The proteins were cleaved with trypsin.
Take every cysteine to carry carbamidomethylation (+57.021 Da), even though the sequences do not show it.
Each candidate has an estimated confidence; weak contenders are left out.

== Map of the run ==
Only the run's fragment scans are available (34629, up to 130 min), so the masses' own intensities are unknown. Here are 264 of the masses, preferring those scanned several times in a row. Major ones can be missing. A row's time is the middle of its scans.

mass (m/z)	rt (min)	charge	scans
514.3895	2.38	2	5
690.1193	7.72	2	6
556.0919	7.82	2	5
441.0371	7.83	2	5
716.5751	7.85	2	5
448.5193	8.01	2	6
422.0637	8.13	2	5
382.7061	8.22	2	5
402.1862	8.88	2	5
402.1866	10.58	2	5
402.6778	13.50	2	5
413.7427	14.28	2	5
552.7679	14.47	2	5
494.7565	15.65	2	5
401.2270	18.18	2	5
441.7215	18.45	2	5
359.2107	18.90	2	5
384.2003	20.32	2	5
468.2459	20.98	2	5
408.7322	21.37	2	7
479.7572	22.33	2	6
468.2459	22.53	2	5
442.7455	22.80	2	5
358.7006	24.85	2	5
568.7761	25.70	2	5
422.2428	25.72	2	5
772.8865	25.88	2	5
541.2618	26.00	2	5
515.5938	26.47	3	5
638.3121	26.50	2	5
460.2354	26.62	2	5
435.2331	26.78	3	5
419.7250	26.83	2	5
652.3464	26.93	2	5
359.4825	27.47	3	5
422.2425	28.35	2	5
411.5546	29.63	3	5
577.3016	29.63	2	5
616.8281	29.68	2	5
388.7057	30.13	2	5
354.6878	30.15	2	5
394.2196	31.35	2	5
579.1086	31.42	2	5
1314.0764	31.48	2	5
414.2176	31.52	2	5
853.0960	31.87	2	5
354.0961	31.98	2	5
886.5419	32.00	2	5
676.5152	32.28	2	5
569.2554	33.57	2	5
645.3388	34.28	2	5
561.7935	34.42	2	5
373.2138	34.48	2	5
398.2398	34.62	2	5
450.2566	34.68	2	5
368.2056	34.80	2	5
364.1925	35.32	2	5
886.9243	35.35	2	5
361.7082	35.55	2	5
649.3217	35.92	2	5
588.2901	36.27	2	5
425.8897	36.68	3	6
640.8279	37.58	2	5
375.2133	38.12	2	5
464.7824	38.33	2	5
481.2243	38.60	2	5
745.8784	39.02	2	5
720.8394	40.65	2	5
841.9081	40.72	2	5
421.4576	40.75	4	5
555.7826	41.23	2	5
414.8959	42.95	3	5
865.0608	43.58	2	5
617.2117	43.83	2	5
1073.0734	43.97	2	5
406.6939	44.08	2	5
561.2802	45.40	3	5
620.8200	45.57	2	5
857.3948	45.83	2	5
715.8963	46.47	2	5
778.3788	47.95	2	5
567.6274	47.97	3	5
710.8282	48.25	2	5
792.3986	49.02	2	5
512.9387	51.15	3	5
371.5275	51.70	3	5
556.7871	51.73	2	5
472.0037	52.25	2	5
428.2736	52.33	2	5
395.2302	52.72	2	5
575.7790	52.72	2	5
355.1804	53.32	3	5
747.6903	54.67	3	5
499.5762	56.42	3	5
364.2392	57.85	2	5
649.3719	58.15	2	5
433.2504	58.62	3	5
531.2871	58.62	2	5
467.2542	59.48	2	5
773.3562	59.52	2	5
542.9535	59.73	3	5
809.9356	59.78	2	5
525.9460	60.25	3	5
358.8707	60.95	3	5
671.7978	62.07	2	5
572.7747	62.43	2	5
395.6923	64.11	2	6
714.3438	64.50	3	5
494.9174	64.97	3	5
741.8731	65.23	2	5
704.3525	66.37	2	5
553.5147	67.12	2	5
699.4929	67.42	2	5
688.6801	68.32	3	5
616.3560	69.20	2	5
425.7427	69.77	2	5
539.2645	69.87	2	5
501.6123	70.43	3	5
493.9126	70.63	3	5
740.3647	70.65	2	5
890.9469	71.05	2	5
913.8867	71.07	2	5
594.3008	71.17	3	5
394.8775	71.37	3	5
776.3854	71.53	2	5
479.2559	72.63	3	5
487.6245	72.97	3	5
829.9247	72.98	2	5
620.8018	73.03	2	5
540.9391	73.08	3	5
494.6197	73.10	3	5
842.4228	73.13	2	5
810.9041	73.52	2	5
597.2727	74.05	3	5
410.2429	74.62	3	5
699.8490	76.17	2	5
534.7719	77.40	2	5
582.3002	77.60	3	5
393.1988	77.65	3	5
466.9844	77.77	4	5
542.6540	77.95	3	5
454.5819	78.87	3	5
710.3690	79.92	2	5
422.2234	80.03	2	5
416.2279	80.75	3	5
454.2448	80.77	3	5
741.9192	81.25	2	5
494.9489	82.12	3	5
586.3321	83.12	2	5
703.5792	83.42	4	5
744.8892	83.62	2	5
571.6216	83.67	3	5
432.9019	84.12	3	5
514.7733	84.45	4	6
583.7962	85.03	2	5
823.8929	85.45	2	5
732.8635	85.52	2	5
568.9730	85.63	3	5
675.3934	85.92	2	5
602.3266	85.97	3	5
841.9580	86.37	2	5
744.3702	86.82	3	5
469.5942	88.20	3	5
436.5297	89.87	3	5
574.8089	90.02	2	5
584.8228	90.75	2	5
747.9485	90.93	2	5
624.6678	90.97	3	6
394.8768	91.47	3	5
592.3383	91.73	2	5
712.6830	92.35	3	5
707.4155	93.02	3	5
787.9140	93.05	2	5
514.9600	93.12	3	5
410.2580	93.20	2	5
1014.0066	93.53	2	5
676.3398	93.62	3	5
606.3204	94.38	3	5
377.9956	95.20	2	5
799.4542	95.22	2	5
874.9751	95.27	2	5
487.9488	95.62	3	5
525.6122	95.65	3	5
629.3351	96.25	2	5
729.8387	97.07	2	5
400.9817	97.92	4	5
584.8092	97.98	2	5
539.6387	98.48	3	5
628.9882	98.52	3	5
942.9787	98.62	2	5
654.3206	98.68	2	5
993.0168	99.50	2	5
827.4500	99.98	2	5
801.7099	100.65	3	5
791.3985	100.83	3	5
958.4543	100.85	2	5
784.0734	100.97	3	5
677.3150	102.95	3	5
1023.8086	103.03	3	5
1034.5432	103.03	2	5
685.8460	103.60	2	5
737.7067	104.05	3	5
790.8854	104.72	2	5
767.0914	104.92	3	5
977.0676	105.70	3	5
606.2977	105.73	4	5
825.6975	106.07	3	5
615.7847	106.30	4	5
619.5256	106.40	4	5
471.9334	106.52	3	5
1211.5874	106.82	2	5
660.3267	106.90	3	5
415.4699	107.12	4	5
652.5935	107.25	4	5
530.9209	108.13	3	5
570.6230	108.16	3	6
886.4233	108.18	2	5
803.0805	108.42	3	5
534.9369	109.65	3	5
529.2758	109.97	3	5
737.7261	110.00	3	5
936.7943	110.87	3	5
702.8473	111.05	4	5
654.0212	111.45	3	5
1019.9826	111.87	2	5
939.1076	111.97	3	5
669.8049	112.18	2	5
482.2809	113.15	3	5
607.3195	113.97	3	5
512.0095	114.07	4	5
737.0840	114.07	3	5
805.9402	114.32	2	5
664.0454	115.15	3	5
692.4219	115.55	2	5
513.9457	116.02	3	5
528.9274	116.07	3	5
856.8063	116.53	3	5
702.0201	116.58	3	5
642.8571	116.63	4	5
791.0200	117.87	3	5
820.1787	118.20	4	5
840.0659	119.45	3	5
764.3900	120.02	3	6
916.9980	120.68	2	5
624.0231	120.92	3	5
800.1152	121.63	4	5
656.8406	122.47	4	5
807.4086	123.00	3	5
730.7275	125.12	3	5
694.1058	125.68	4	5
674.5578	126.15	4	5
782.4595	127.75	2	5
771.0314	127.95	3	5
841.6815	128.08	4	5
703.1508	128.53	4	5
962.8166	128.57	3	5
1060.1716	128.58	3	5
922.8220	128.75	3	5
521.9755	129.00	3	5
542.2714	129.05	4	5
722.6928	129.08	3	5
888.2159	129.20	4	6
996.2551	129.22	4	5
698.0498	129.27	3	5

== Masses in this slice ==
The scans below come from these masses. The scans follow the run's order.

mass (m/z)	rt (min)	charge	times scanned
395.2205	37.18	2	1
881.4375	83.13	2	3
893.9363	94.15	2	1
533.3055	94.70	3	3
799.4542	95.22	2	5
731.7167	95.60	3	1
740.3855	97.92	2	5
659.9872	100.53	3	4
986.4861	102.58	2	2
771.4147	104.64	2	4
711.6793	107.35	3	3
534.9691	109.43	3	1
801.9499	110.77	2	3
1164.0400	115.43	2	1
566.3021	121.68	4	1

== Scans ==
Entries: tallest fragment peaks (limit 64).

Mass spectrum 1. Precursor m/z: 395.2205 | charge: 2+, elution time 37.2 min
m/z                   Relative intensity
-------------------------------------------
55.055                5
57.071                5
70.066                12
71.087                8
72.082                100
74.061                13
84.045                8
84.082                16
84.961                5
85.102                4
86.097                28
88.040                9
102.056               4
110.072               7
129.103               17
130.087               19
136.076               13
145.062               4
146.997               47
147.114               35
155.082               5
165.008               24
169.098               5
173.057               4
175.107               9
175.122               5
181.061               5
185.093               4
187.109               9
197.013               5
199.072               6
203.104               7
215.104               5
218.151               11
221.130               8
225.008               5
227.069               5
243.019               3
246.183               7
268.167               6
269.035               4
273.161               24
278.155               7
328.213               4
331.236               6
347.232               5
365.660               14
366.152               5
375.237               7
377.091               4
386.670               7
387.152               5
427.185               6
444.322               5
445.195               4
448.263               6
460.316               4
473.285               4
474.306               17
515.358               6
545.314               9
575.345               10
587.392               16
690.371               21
Matched peaks: 147.114 [y1+], 246.183 [y2+], 347.232 [y3+], 460.316 [y4+], 575.345 [y5+], 690.371 [y6+], 215.104 [b2+], 129.103 [y1-H2O+], 130.087 [y1-NH3+], 187.109 [a2+], 445.195 [int DDLT], 72.082 [V immonium], 74.061 [T immonium], 84.082 [K-NH3 immonium], 86.097 [L/I immonium], 88.040 [D immonium]
What it could be:
  VDDLTVK (confidence 0.99)

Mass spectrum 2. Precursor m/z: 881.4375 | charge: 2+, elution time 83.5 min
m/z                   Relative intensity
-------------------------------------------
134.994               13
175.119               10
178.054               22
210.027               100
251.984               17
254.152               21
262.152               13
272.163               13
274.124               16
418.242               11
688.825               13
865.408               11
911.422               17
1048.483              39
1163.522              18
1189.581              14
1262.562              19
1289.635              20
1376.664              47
Matched peaks: 175.119 [y1+], 418.242 [y4+], 911.422 [y9+], 1048.483 [y10+], 1163.522 [y11+], 1262.562 [y12+], 274.124 [b3+]
What it could be:
  AAMLLVDHGSYADVSGR (confidence 0.90)

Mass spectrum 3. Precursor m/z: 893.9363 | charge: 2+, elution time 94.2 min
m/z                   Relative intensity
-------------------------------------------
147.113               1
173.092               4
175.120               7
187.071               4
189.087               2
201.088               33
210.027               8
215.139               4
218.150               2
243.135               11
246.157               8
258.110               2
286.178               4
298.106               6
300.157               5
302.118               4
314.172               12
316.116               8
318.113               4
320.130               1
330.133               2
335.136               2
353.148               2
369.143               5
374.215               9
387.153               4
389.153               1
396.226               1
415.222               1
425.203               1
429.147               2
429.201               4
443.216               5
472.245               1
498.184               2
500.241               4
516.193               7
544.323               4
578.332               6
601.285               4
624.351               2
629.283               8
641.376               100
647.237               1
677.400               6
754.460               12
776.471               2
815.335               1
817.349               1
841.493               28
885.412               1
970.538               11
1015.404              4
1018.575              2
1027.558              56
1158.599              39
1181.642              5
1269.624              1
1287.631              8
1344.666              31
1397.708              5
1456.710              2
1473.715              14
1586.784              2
Matched peaks: 175.120 [y1+], 246.157 [y2+], 374.215 [y3+], 544.323 [y5+], 641.376 [y6+], 754.460 [y7+], 841.493 [y8+], 970.538 [y9+], 1027.558 [y10+], 1158.599 [y11+], 1287.631 [y12+], 1344.666 [y13+], 1473.715 [y14+], 1586.784 [y15+], 201.088 [b2+], 314.172 [b3+], 443.216 [b4+], 500.241 [b5+], 629.283 [b6+], 817.349 [b8+], 624.351 [y6-NH3+], 1269.624 [y12-H2O+], 425.203 [b4-H2O+], 1015.404 [b10-H2O+], 173.092 [a2+], 286.178 [a3+], 415.222 [a4+], 472.245 [a5+], 601.285 [a6+], 187.071 [int EG], 215.139 [int EI-CO], 243.135 [int EI], 298.106 [int EGE-H2O], 300.157 [int IEG], 316.116 [int EGE], 318.113 [int GEM], 396.226 [int PGLQ], 429.201 [int EIEG]
What it could be:
  AEIEGEMGESLPGLQAR (confidence 0.99)
Probable co-eluting peptide: STMASEYNQVVFNVAK (2+, m/z 894.44): 147.113 [y1+], 189.087 [b2+], 218.150 [y2+], 320.130 [b3+], 578.332 [y5+], 677.400 [y6+], 776.471 [y7+], 1018.575 [y9+], 1181.642 [y10+], 1397.708 [y12+]

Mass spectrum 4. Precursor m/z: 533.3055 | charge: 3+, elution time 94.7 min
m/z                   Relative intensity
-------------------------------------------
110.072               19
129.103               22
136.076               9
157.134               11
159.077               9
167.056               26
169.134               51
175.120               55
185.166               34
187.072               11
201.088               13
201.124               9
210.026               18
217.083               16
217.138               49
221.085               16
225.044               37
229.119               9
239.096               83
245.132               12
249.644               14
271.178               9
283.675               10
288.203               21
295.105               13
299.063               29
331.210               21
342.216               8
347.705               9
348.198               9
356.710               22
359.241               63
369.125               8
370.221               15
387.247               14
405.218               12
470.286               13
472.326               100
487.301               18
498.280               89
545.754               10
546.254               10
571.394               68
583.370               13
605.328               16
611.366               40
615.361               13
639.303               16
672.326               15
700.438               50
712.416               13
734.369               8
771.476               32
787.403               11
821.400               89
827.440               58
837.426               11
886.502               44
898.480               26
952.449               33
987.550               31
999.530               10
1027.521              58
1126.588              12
Matched peaks: 175.120 [y1+], 288.203 [y2+], 359.241 [y3+], 472.326 [y4+], 571.394 [y5+], 700.438 [y6+], 771.476 [y7+], 886.502 [y8+], 987.550 [y9+], 370.221 [b3+], 498.280 [b4+], 249.644 [b4++], 611.366 [b5+], 712.416 [b6+], 356.710 [b6++], 827.440 [b7+], 898.480 [b8+], 1027.521 [b9+], 1126.588 [b10+], 271.178 [y2-NH3+], 342.216 [y3-NH3+], 347.705 [b6-H2O++], 348.198 [b6-NH3++], 405.218 [b7-H2O++], 470.286 [a4+], 583.370 [a5+], 999.530 [a9+], 159.077 [int DA-CO], 187.072 [int DA], 201.088 [int AE], 201.124 [int EV-CO], 217.083 [int TD], 229.119 [int EV]
What it could be:
  RVNQLTDAEVLAIR (confidence 0.99)

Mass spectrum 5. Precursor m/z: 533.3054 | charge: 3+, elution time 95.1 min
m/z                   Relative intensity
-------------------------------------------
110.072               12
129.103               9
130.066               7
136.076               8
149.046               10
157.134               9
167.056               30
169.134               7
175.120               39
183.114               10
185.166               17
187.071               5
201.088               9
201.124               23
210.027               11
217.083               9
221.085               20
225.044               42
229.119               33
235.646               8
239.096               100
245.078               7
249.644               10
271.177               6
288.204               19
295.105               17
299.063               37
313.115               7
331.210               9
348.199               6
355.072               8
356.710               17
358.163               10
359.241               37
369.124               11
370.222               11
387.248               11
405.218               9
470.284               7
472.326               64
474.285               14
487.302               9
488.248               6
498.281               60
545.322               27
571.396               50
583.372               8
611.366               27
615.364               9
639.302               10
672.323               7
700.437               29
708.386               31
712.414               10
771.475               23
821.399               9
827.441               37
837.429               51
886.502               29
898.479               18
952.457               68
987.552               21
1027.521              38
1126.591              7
The same precursor as scan 4 and at about the same time. Recurring here: that scan's y2+, y3+, y4+, y5+, y6+, y7+, y8+ and y9+.
Matched peaks: 175.120 [y1+], 288.204 [y2+], 359.241 [y3+], 472.326 [y4+], 571.396 [y5+], 700.437 [y6+], 771.475 [y7+], 886.502 [y8+], 987.552 [y9+], 370.222 [b3+], 498.281 [b4+], 249.644 [b4++], 611.366 [b5+], 712.414 [b6+], 356.710 [b6++], 827.441 [b7+], 898.479 [b8+], 1027.521 [b9+], 1126.591 [b10+], 271.177 [y2-NH3+], 348.199 [b6-NH3++], 405.218 [b7-H2O++], 470.284 [a4+], 583.372 [a5+], 187.071 [int DA], 201.088 [int AE], 201.124 [int EV-CO], 217.083 [int TD], 229.119 [int EV]
What it could be:
  RVNQLTDAEVLAIR (confidence 0.99)

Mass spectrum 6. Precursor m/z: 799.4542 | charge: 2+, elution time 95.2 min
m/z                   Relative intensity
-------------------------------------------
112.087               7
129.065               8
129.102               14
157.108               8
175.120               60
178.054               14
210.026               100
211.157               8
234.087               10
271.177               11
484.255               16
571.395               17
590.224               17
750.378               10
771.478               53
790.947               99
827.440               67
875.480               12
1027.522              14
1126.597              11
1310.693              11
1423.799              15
The same neutral mass as scan 5, at another charge and at about the same time. The peaks in common include that scan's b7+, b9+, b10+, y1+, y5+ and y7+.
Matched peaks: 175.120 [y1+], 571.395 [y5+], 771.478 [y7+], 827.440 [b7+], 1027.522 [b9+], 1126.597 [b10+], 1423.799 [b13+], 157.108 [y1-H2O+], 271.177 [y2-NH3+], 790.947 [prec-NH3++], 112.087 [R-NH3 immonium]
What it could be:
  RVNQLTDAEVLAIR (confidence 0.90)

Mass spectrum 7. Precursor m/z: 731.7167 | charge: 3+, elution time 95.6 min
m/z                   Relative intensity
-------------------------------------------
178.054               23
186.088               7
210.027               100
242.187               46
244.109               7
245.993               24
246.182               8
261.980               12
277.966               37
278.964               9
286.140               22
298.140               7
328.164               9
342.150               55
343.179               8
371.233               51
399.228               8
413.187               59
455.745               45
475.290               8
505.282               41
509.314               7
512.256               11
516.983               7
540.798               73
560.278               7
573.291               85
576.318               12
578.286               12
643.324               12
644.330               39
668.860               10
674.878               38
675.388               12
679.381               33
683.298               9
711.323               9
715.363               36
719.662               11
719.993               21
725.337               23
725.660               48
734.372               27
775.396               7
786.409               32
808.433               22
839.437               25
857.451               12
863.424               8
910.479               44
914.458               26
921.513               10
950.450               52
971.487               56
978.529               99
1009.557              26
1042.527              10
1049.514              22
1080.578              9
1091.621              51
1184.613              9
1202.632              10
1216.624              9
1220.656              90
Matched peaks: 573.291 [y5+], 644.330 [y6+], 715.363 [y7+], 786.409 [y8+], 857.451 [y9+], 914.458 [y10+], 971.487 [y11+], 1042.527 [y12+], 1184.613 [y14+], 244.109 [b2+], 343.179 [b3+], 643.324 [b7+], 839.437 [b9+], 910.479 [b10+], 1009.557 [b11+], 1080.578 [b12+], 668.860 [y16-H2O++], 186.088 [int AGG], 298.140 [int PAE], 509.314 [int PVAVAA]
What it could be:
  WGVSAAAPVAVAAAGGAAAAPAEEK (confidence 0.99)
Probable co-eluting peptide: LKEIGLEGFTGAVK (2+, m/z 731.42): 242.187 [b2+], 246.182 [y2+], 371.233 [b3+], 475.290 [y5+], 679.381 [y7+], 921.513 [y9+], 978.529 [y10+], 1091.621 [y11+], 1220.656 [y12+]

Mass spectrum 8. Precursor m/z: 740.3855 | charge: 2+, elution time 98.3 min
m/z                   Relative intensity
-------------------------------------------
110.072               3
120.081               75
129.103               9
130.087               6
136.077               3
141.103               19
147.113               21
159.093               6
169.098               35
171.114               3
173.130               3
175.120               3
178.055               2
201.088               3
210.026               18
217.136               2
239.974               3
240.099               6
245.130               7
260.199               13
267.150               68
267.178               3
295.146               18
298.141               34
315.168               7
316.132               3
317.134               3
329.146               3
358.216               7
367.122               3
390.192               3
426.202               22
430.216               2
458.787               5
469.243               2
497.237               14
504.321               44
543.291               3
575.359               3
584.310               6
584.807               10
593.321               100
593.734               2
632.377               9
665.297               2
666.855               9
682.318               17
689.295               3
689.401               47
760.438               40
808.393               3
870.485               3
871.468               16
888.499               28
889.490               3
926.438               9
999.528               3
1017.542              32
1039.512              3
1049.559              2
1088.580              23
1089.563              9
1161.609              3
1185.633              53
Matched peaks: 147.113 [y1+], 260.199 [y2+], 504.321 [y4+], 575.359 [y5+], 632.377 [y6+], 689.401 [y7+], 760.438 [y8+], 888.499 [y9+], 1017.542 [y10+], 1088.580 [y11+], 1185.633 [y12+], 593.321 [y12++], 666.855 [y13++], 295.146 [b2+], 129.103 [y1-H2O+], 130.087 [y1-NH3+], 871.468 [y9-NH3+], 999.528 [y10-H2O+], 584.310 [y12-H2O++], 584.807 [y12-NH3++], 267.150 [a2+], 141.103 [int PA-CO], 169.098 [int PA], 201.088 [int AE], 217.136 [int FP-CO], 245.130 [int FP], 298.141 [int PAE], 329.146 [int AEQ], 358.216 [int PFL], 426.202 [int PAEQ], 497.237 [int PAEQA], 120.081 [F immonium]
What it could be:
  FFPAEQAGGAPFLK (confidence 0.99)

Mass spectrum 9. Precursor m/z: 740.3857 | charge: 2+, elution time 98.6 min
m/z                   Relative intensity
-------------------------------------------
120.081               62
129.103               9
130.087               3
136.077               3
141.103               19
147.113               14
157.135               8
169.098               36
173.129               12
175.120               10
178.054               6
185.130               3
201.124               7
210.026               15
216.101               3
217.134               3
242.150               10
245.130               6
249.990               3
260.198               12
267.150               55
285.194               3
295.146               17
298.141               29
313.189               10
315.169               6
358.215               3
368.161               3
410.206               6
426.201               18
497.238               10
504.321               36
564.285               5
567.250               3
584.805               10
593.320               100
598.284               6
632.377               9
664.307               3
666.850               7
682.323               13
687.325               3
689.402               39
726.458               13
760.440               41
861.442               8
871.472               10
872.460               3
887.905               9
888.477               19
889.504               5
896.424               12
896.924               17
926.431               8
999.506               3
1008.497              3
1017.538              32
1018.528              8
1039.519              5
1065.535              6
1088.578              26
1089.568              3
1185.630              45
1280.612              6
Same precursor as scan 8 and at about the same time. Recurring here: scan 8's y6+, y7+, y8+, y10+, y11+, y12+, y12++ and y13++.
Matched peaks: 147.113 [y1+], 260.198 [y2+], 504.321 [y4+], 632.377 [y6+], 689.402 [y7+], 760.440 [y8+], 1017.538 [y10+], 1088.578 [y11+], 1185.630 [y12+], 593.320 [y12++], 666.850 [y13++], 295.146 [b2+], 129.103 [y1-H2O+], 130.087 [y1-NH3+], 871.472 [y9-NH3+], 584.805 [y12-NH3++], 267.150 [a2+], 141.103 [int PA-CO], 169.098 [int PA], 217.134 [int FP-CO], 245.130 [int FP], 298.141 [int PAE], 358.215 [int PFL], 426.201 [int PAEQ], 497.238 [int PAEQA], 120.081 [F immonium]
What it could be:
  FFPAEQAGGAPFLK (confidence 0.99)

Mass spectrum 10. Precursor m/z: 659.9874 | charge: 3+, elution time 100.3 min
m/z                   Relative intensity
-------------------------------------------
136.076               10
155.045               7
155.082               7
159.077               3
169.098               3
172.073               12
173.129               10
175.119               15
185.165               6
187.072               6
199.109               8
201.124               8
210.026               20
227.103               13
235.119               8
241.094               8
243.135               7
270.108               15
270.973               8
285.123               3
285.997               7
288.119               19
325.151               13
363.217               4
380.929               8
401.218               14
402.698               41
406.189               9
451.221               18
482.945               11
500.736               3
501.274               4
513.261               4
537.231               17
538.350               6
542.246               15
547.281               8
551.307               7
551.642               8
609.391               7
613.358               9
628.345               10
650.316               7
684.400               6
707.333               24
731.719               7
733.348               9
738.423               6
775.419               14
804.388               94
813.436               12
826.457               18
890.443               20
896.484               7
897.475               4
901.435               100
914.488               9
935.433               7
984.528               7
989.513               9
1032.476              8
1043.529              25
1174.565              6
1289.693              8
Matched peaks: 175.119 [y1+], 406.189 [y3+], 537.231 [y4+], 650.316 [y5+], 707.333 [y6+], 804.388 [y7+], 402.698 [y7++], 935.433 [y8+], 613.358 [b5+], 684.400 [b6+], 813.436 [b7+], 914.488 [b8+], 1043.529 [b9+], 1174.565 [b10+], 896.484 [b8-H2O+], 513.261 [b9-H2O++]
What it could be:
  KEIEIAETEMPGLMACR (confidence 0.99)

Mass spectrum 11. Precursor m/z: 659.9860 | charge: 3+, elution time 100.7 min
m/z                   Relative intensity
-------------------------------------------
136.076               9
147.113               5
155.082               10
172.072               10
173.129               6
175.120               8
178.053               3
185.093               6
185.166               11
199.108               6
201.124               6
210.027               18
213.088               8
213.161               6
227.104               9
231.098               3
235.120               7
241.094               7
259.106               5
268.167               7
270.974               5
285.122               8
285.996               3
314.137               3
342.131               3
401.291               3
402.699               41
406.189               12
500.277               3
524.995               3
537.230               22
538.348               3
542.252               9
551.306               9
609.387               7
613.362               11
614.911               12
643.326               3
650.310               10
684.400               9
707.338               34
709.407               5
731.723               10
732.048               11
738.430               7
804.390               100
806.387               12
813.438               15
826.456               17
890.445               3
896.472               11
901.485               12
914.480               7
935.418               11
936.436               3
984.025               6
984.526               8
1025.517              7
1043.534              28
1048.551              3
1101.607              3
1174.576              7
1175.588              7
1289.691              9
Same precursor as scan 10 and at about the same time. The peaks in common include scan 10's y1+, y3+, y4+, y5+, y6+, y7+, y7++ and y8+.
Matched peaks: 175.120 [y1+], 406.189 [y3+], 537.230 [y4+], 650.310 [y5+], 707.338 [y6+], 804.390 [y7+], 402.699 [y7++], 935.418 [y8+], 500.277 [b4+], 613.362 [b5+], 684.400 [b6+], 813.438 [b7+], 914.480 [b8+], 1043.534 [b9+], 1174.576 [b10+], 896.472 [b8-H2O+], 1025.517 [b9-H2O+], 155.082 [int PG], 213.088 [int ET-H2O], 231.098 [int ET], 268.167 [int PGL], 1175.588 [b10+ isotope]
What it could be:
  KEIEIAETEMPGLMACR (confidence 0.99)

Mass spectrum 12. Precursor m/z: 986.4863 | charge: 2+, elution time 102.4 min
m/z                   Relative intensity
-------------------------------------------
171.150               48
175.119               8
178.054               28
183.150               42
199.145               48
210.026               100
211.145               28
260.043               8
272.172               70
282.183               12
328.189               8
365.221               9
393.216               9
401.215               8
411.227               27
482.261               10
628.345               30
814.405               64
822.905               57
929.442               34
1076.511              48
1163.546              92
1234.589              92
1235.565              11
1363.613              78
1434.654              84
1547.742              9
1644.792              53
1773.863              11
Matched peaks: 175.119 [y1+], 272.172 [y2+], 401.215 [y3+], 628.345 [y6+], 814.405 [y8+], 929.442 [y9+], 1076.511 [y10+], 1163.546 [y11+], 1234.589 [y12+], 1363.613 [y13+], 1434.654 [y14+], 1547.742 [y15+], 1644.792 [y16+], 822.905 [y16++], 1773.863 [y17+], 199.145 [b2+], 328.189 [b3+], 171.150 [a2+], 183.150 [int PL-CO], 211.145 [int PL], 282.183 [int PLA], 411.227 [int EPLA], 482.261 [int PLAEA]
What it could be:
  VVEPLAEASFDGEGGLEPR (confidence 0.99)

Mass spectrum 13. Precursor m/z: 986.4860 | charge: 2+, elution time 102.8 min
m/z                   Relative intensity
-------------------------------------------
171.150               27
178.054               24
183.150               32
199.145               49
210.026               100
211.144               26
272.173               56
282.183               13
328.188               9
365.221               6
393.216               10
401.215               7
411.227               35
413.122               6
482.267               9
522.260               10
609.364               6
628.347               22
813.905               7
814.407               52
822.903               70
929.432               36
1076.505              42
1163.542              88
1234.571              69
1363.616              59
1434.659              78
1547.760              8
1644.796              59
Same precursor as scan 12 and at about the same time. Recurring here: that scan's y10+, y11+, y12+, y13+, y14+, y15+, y16+ and y16++.
Matched peaks: 272.173 [y2+], 401.215 [y3+], 628.347 [y6+], 814.407 [y8+], 929.432 [y9+], 1076.505 [y10+], 1163.542 [y11+], 1234.571 [y12+], 1363.616 [y13+], 1434.659 [y14+], 1547.760 [y15+], 1644.796 [y16+], 822.903 [y16++], 199.145 [b2+], 328.188 [b3+], 609.364 [b6+], 813.905 [y16-H2O++], 171.150 [a2+], 183.150 [int PL-CO], 211.144 [int PL], 282.183 [int PLA], 411.227 [int EPLA], 482.267 [int PLAEA]
What it could be:
  VVEPLAEASFDGEGGLEPR (confidence 0.99)

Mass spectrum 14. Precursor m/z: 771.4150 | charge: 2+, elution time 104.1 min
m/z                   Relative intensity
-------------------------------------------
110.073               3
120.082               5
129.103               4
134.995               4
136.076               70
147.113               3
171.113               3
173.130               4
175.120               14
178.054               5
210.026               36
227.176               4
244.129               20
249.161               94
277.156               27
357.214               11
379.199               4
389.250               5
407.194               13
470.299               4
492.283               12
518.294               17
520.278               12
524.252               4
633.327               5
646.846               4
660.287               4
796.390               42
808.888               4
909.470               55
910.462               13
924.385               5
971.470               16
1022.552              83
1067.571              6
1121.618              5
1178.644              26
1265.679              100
Matched peaks: 175.120 [y1+], 389.250 [y3+], 518.294 [y4+], 633.327 [y5+], 796.390 [y6+], 909.470 [y7+], 1022.552 [y8+], 1121.618 [y9+], 1178.644 [y10+], 1265.679 [y11+], 277.156 [b2+], 520.278 [b5+], 249.161 [a2+], 492.283 [a5+], 227.176 [int IL], 244.129 [int SGV], 357.214 [int ISGV], 136.076 [Y immonium]
What it could be:
  YISGVILYDETIR (confidence 0.99)

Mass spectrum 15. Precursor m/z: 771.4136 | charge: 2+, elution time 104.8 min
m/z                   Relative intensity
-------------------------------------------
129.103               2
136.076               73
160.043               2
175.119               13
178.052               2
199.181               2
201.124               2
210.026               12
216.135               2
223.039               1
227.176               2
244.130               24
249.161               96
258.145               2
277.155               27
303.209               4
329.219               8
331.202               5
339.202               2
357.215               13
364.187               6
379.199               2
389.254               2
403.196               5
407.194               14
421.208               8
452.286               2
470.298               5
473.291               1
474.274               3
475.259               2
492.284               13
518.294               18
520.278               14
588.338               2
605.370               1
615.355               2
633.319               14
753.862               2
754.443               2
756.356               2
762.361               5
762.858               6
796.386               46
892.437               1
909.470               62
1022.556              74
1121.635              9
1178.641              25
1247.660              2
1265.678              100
Same precursor as scan 14. The peaks in common include that scan's y3+, y4+, y5+, y6+, y7+, y8+, y10+ and y11+.
Matched peaks: 175.119 [y1+], 389.254 [y3+], 518.294 [y4+], 633.319 [y5+], 796.386 [y6+], 909.470 [y7+], 1022.556 [y8+], 1178.641 [y10+], 1265.678 [y11+], 277.155 [b2+], 364.187 [b3+], 421.208 [b4+], 520.278 [b5+], 892.437 [y7-NH3+], 1247.660 [y11-H2O+], 403.196 [b4-H2O+], 615.355 [b6-H2O+], 249.161 [a2+], 492.284 [a5+], 199.181 [int IL-CO], 201.124 [int IS], 227.176 [int IL], 244.130 [int SGV], 258.145 [int ISG], 357.215 [int ISGV], 136.076 [Y immonium]
What it could be:
  YISGVILYDETIR (confidence 0.99)

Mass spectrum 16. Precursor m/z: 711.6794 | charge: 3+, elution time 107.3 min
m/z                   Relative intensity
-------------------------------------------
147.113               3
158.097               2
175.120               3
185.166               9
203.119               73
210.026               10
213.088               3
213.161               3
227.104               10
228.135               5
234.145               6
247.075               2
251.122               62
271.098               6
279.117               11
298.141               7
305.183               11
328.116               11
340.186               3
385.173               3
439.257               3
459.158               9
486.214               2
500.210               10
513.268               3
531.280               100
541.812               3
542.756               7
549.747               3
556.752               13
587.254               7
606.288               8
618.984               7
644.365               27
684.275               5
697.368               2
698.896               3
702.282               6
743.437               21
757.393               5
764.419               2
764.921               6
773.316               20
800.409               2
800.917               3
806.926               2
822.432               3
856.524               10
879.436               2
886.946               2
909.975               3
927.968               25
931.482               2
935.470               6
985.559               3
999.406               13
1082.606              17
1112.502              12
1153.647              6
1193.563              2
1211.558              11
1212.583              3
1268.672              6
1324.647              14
Matched peaks: 147.113 [y1+], 234.145 [y2+], 305.183 [y3+], 531.280 [y5+], 644.365 [y6+], 743.437 [y7+], 856.524 [y8+], 985.559 [y9+], 1082.606 [y10+], 541.812 [y10++], 1153.647 [y11+], 1268.672 [y12+], 698.896 [y13++], 764.419 [y14++], 879.436 [y16++], 927.968 [y17++], 618.984 [y17+++], 279.117 [b2+], 513.268 [y5-H2O+], 251.122 [a2+], 185.166 [int IV-CO], 213.088 [int PD], 213.161 [int IV], 227.104 [int PE], 247.075 [int DM], 298.141 [int APE], 328.116 [int PDD], 340.186 [int PEI], 385.173 [int PEAS], 439.257 [int PEIV], 459.158 [int MPDD], 587.254 [int PDDMK], 702.282 [int PDDMKD]
What it could be:
  FMPDDMKDAPEIVIPEASK (confidence 0.99)

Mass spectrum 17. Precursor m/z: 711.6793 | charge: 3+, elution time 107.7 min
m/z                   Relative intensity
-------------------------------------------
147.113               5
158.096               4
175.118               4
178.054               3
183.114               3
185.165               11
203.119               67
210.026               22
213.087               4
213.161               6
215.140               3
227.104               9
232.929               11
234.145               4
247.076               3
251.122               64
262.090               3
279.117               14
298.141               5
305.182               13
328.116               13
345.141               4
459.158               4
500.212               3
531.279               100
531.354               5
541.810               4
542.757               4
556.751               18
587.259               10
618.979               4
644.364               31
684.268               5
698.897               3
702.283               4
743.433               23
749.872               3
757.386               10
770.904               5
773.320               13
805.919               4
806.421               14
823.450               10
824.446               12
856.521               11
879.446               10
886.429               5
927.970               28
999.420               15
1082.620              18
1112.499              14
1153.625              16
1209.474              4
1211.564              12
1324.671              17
The same precursor as scan 16 and at about the same time. The peaks in common include scan 16's y7+, y8+, y10+, y10++, y13++, y16++, y17++ and y17+++.
Matched peaks: 147.113 [y1+], 234.145 [y2+], 305.182 [y3+], 531.279 [y5+], 644.364 [y6+], 743.433 [y7+], 856.521 [y8+], 1082.620 [y10+], 541.810 [y10++], 698.897 [y13++], 879.446 [y16++], 927.970 [y17++], 618.979 [y17+++], 279.117 [b2+], 251.122 [a2+], 185.165 [int IV-CO], 213.087 [int PD], 213.161 [int IV], 227.104 [int PE], 247.076 [int DM], 298.141 [int APE], 328.116 [int PDD], 459.158 [int MPDD], 702.283 [int PDDMKD]
What it could be:
  FMPDDMKDAPEIVIPEASK (confidence 0.99)

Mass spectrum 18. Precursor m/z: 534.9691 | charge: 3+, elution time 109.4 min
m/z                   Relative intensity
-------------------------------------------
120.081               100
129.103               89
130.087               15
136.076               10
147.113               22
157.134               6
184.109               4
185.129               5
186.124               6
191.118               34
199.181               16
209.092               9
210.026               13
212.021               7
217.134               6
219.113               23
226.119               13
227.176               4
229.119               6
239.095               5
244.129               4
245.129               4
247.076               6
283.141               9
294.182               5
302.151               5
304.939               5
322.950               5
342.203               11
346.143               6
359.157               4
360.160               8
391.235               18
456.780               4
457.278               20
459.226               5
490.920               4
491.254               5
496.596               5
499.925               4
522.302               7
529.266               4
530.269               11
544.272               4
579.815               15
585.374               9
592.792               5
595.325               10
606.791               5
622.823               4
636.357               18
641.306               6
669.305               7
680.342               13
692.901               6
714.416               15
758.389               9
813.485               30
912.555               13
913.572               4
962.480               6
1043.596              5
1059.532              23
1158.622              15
Matched peaks: 147.113 [y1+], 457.278 [y4+], 585.374 [y5+], 714.416 [y6+], 813.485 [y7+], 912.555 [y8+], 456.780 [y8++], 1043.596 [y9+], 522.302 [y9++], 1158.622 [y10+], 579.815 [y10++], 636.357 [y11++], 692.901 [y12++], 219.113 [b2+], 129.103 [y1-H2O+], 130.087 [y1-NH3+], 191.118 [a2+], 157.134 [int AI-CO], 185.129 [int AI], 199.181 [int II-CO], 227.176 [int II], 229.119 [int ID], 247.076 [int DM], 342.203 [int IID], 346.143 [int DMV], 360.160 [int IDM], 459.226 [int IDMV], 120.081 [F immonium]
What it could be:
  FAIIDMVVEKPNVK (confidence 0.99)
Probable co-eluting peptide: DKDGKPGFYGFPFK (3+, m/z 534.94): 244.129 [b2+], 294.182 [y2+], 359.157 [b3+], 391.235 [y3+], 544.272 [b5+], 595.325 [y5+], 758.389 [y6+], 962.480 [y8+], 1059.532 [y9+]

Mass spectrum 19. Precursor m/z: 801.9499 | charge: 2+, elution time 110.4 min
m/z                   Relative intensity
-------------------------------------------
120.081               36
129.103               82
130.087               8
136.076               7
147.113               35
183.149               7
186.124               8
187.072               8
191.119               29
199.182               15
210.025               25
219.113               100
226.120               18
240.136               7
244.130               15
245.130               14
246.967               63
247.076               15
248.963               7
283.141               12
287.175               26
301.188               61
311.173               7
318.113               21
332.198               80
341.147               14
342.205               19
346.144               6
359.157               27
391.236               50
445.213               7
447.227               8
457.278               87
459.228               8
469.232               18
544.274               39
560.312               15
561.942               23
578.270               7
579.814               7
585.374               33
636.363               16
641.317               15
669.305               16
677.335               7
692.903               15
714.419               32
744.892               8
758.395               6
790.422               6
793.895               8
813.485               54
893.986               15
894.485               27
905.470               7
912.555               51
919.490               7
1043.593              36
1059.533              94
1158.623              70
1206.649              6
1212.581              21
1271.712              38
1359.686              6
The same neutral mass as scan 18, in a different charge state. The peaks in common include scan 18's y6+, y7+, y8+, y9+, y10+, y10++, y11++ and y12++.
Matched peaks: 147.113 [y1+], 457.278 [y4+], 585.374 [y5+], 714.419 [y6+], 813.485 [y7+], 912.555 [y8+], 1043.593 [y9+], 1158.623 [y10+], 579.814 [y10++], 1271.712 [y11+], 636.363 [y11++], 692.903 [y12++], 219.113 [b2+], 332.198 [b3+], 560.312 [b5+], 790.422 [b7+], 129.103 [y1-H2O+], 130.087 [y1-NH3+], 191.119 [a2+], 247.076 [int DM], 311.173 [int PNV], 342.205 [int IID], 346.144 [int DMV], 445.213 [int DMVV], 459.228 [int IDMV], 120.081 [F immonium]
What it could be:
  FAIIDMVVEKPNVK (confidence 0.99)
Probable co-eluting peptide: DKDGKPGFYGFPFK (2+, m/z 801.90): 244.130 [b2+], 359.157 [b3+], 391.236 [y3+], 544.274 [b5+], 758.395 [y6+], 1059.533 [y9+], 1212.581 [b11+], 1359.686 [y12+]

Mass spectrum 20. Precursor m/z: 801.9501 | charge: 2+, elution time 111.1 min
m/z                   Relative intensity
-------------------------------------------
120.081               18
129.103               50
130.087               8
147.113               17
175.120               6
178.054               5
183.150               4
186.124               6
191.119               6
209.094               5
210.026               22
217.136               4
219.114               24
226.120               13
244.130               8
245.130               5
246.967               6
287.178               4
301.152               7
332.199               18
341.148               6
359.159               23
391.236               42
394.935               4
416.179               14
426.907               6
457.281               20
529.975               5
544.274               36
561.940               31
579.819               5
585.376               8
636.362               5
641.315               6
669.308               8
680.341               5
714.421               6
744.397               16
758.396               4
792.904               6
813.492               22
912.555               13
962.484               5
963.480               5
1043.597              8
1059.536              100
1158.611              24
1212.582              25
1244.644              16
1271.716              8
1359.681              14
The same neutral mass as scan 18, in a different charge state, but 2 min later. The peaks in common include that scan's y5+, y6+, y7+, y8+, y9+, y10+, y10++ and y11++.
Matched peaks: 147.113 [y1+], 457.281 [y4+], 585.376 [y5+], 714.421 [y6+], 813.492 [y7+], 912.555 [y8+], 1043.597 [y9+], 1158.611 [y10+], 579.819 [y10++], 1271.716 [y11+], 636.362 [y11++], 219.114 [b2+], 332.199 [b3+], 129.103 [y1-H2O+], 130.087 [y1-NH3+], 191.119 [a2+], 120.081 [F immonium]
What it could be:
  FAIIDMVVEKPNVK (confidence 0.99)
Probable co-eluting peptide: DKDGKPGFYGFPFK (2+, m/z 801.90): 244.130 [b2+], 359.159 [b3+], 391.236 [y3+], 416.179 [b4+], 544.274 [b5+], 758.396 [y6+], 962.484 [y8+], 1059.536 [y9+], 1212.582 [b11+], 1359.681 [y12+]

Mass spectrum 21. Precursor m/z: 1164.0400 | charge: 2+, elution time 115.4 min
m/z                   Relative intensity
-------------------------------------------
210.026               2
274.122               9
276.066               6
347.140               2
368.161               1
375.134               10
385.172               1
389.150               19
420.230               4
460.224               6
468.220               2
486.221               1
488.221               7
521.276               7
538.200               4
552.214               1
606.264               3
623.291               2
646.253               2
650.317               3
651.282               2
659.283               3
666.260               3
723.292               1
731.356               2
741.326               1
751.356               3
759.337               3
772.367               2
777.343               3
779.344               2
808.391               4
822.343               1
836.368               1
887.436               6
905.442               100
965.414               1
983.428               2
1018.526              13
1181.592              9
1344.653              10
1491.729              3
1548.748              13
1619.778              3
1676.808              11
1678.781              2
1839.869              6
Matched peaks: 420.230 [y3+], 521.276 [y4+], 650.317 [y5+], 751.356 [y6+], 808.391 [y7+], 905.442 [y8+], 1018.526 [y9+], 1181.592 [y10+], 1344.653 [y11+], 1491.729 [y12+], 1548.748 [y13+], 1619.778 [y14+], 1676.808 [y15+], 1839.869 [y16+], 274.122 [b2+], 389.150 [b3+], 488.221 [b4+], 651.282 [b5+], 779.344 [b7+], 836.368 [b8+], 983.428 [b9+], 887.436 [y8-H2O+], 965.414 [b9-H2O+], 460.224 [a4+], 623.291 [a5+], 276.066 [int CD], 368.161 [int GFY], 375.134 [int CDV], 385.172 [int PGTE], 486.221 [int PGTET], 538.200 [int CDVY], 646.253 [int PGTETC]
What it could be:
  ICDVYGAGFYYIPGTETCLK (confidence 0.99)

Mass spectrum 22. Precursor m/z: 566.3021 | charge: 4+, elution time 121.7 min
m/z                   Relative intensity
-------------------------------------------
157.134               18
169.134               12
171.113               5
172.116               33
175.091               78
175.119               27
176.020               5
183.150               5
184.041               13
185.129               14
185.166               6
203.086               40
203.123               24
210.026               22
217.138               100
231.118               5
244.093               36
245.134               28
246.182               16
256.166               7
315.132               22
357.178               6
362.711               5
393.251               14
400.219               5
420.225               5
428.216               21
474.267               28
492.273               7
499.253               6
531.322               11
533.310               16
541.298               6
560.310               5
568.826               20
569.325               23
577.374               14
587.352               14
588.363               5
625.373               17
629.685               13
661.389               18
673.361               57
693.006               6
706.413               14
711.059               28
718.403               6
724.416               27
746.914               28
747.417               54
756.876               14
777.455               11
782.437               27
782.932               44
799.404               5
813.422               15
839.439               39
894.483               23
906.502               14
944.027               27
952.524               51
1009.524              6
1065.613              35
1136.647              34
Matched peaks: 246.182 [y2+], 393.251 [y3+], 577.374 [y5+], 706.413 [y6+], 777.455 [y7+], 906.502 [y8+], 894.483 [y15++], 944.027 [y16++], 629.685 [y16+++], 1009.524 [y17++], 673.361 [y17+++], 711.059 [y18+++], 245.134 [b2+], 952.524 [b8-H2O+], 541.298 [b9-NH3++], 217.138 [a2+]
What it could be:
  MLMVLRPEKEEEAEAIFVK (confidence 0.99)

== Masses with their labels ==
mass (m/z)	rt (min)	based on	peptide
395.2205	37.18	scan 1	VDDLTVK
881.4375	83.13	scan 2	AAMLLVDHGSYADVSGR
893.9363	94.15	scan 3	AEIEGEMGESLPGLQAR
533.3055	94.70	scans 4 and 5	RVNQLTDAEVLAIR
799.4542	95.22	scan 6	RVNQLTDAEVLAIR
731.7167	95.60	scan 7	WGVSAAAPVAVAAAGGAAAAPAEEK
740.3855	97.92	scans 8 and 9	FFPAEQAGGAPFLK
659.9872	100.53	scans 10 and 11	KEIEIAETEMPGLMACR
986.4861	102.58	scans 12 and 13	VVEPLAEASFDGEGGLEPR
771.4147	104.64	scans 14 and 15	YISGVILYDETIR
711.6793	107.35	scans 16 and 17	FMPDDMKDAPEIVIPEASK
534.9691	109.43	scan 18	FAIIDMVVEKPNVK
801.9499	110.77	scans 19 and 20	FAIIDMVVEKPNVK
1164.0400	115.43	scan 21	ICDVYGAGFYYIPGTETCLK
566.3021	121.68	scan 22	MLMVLRPEKEEEAEAIFVK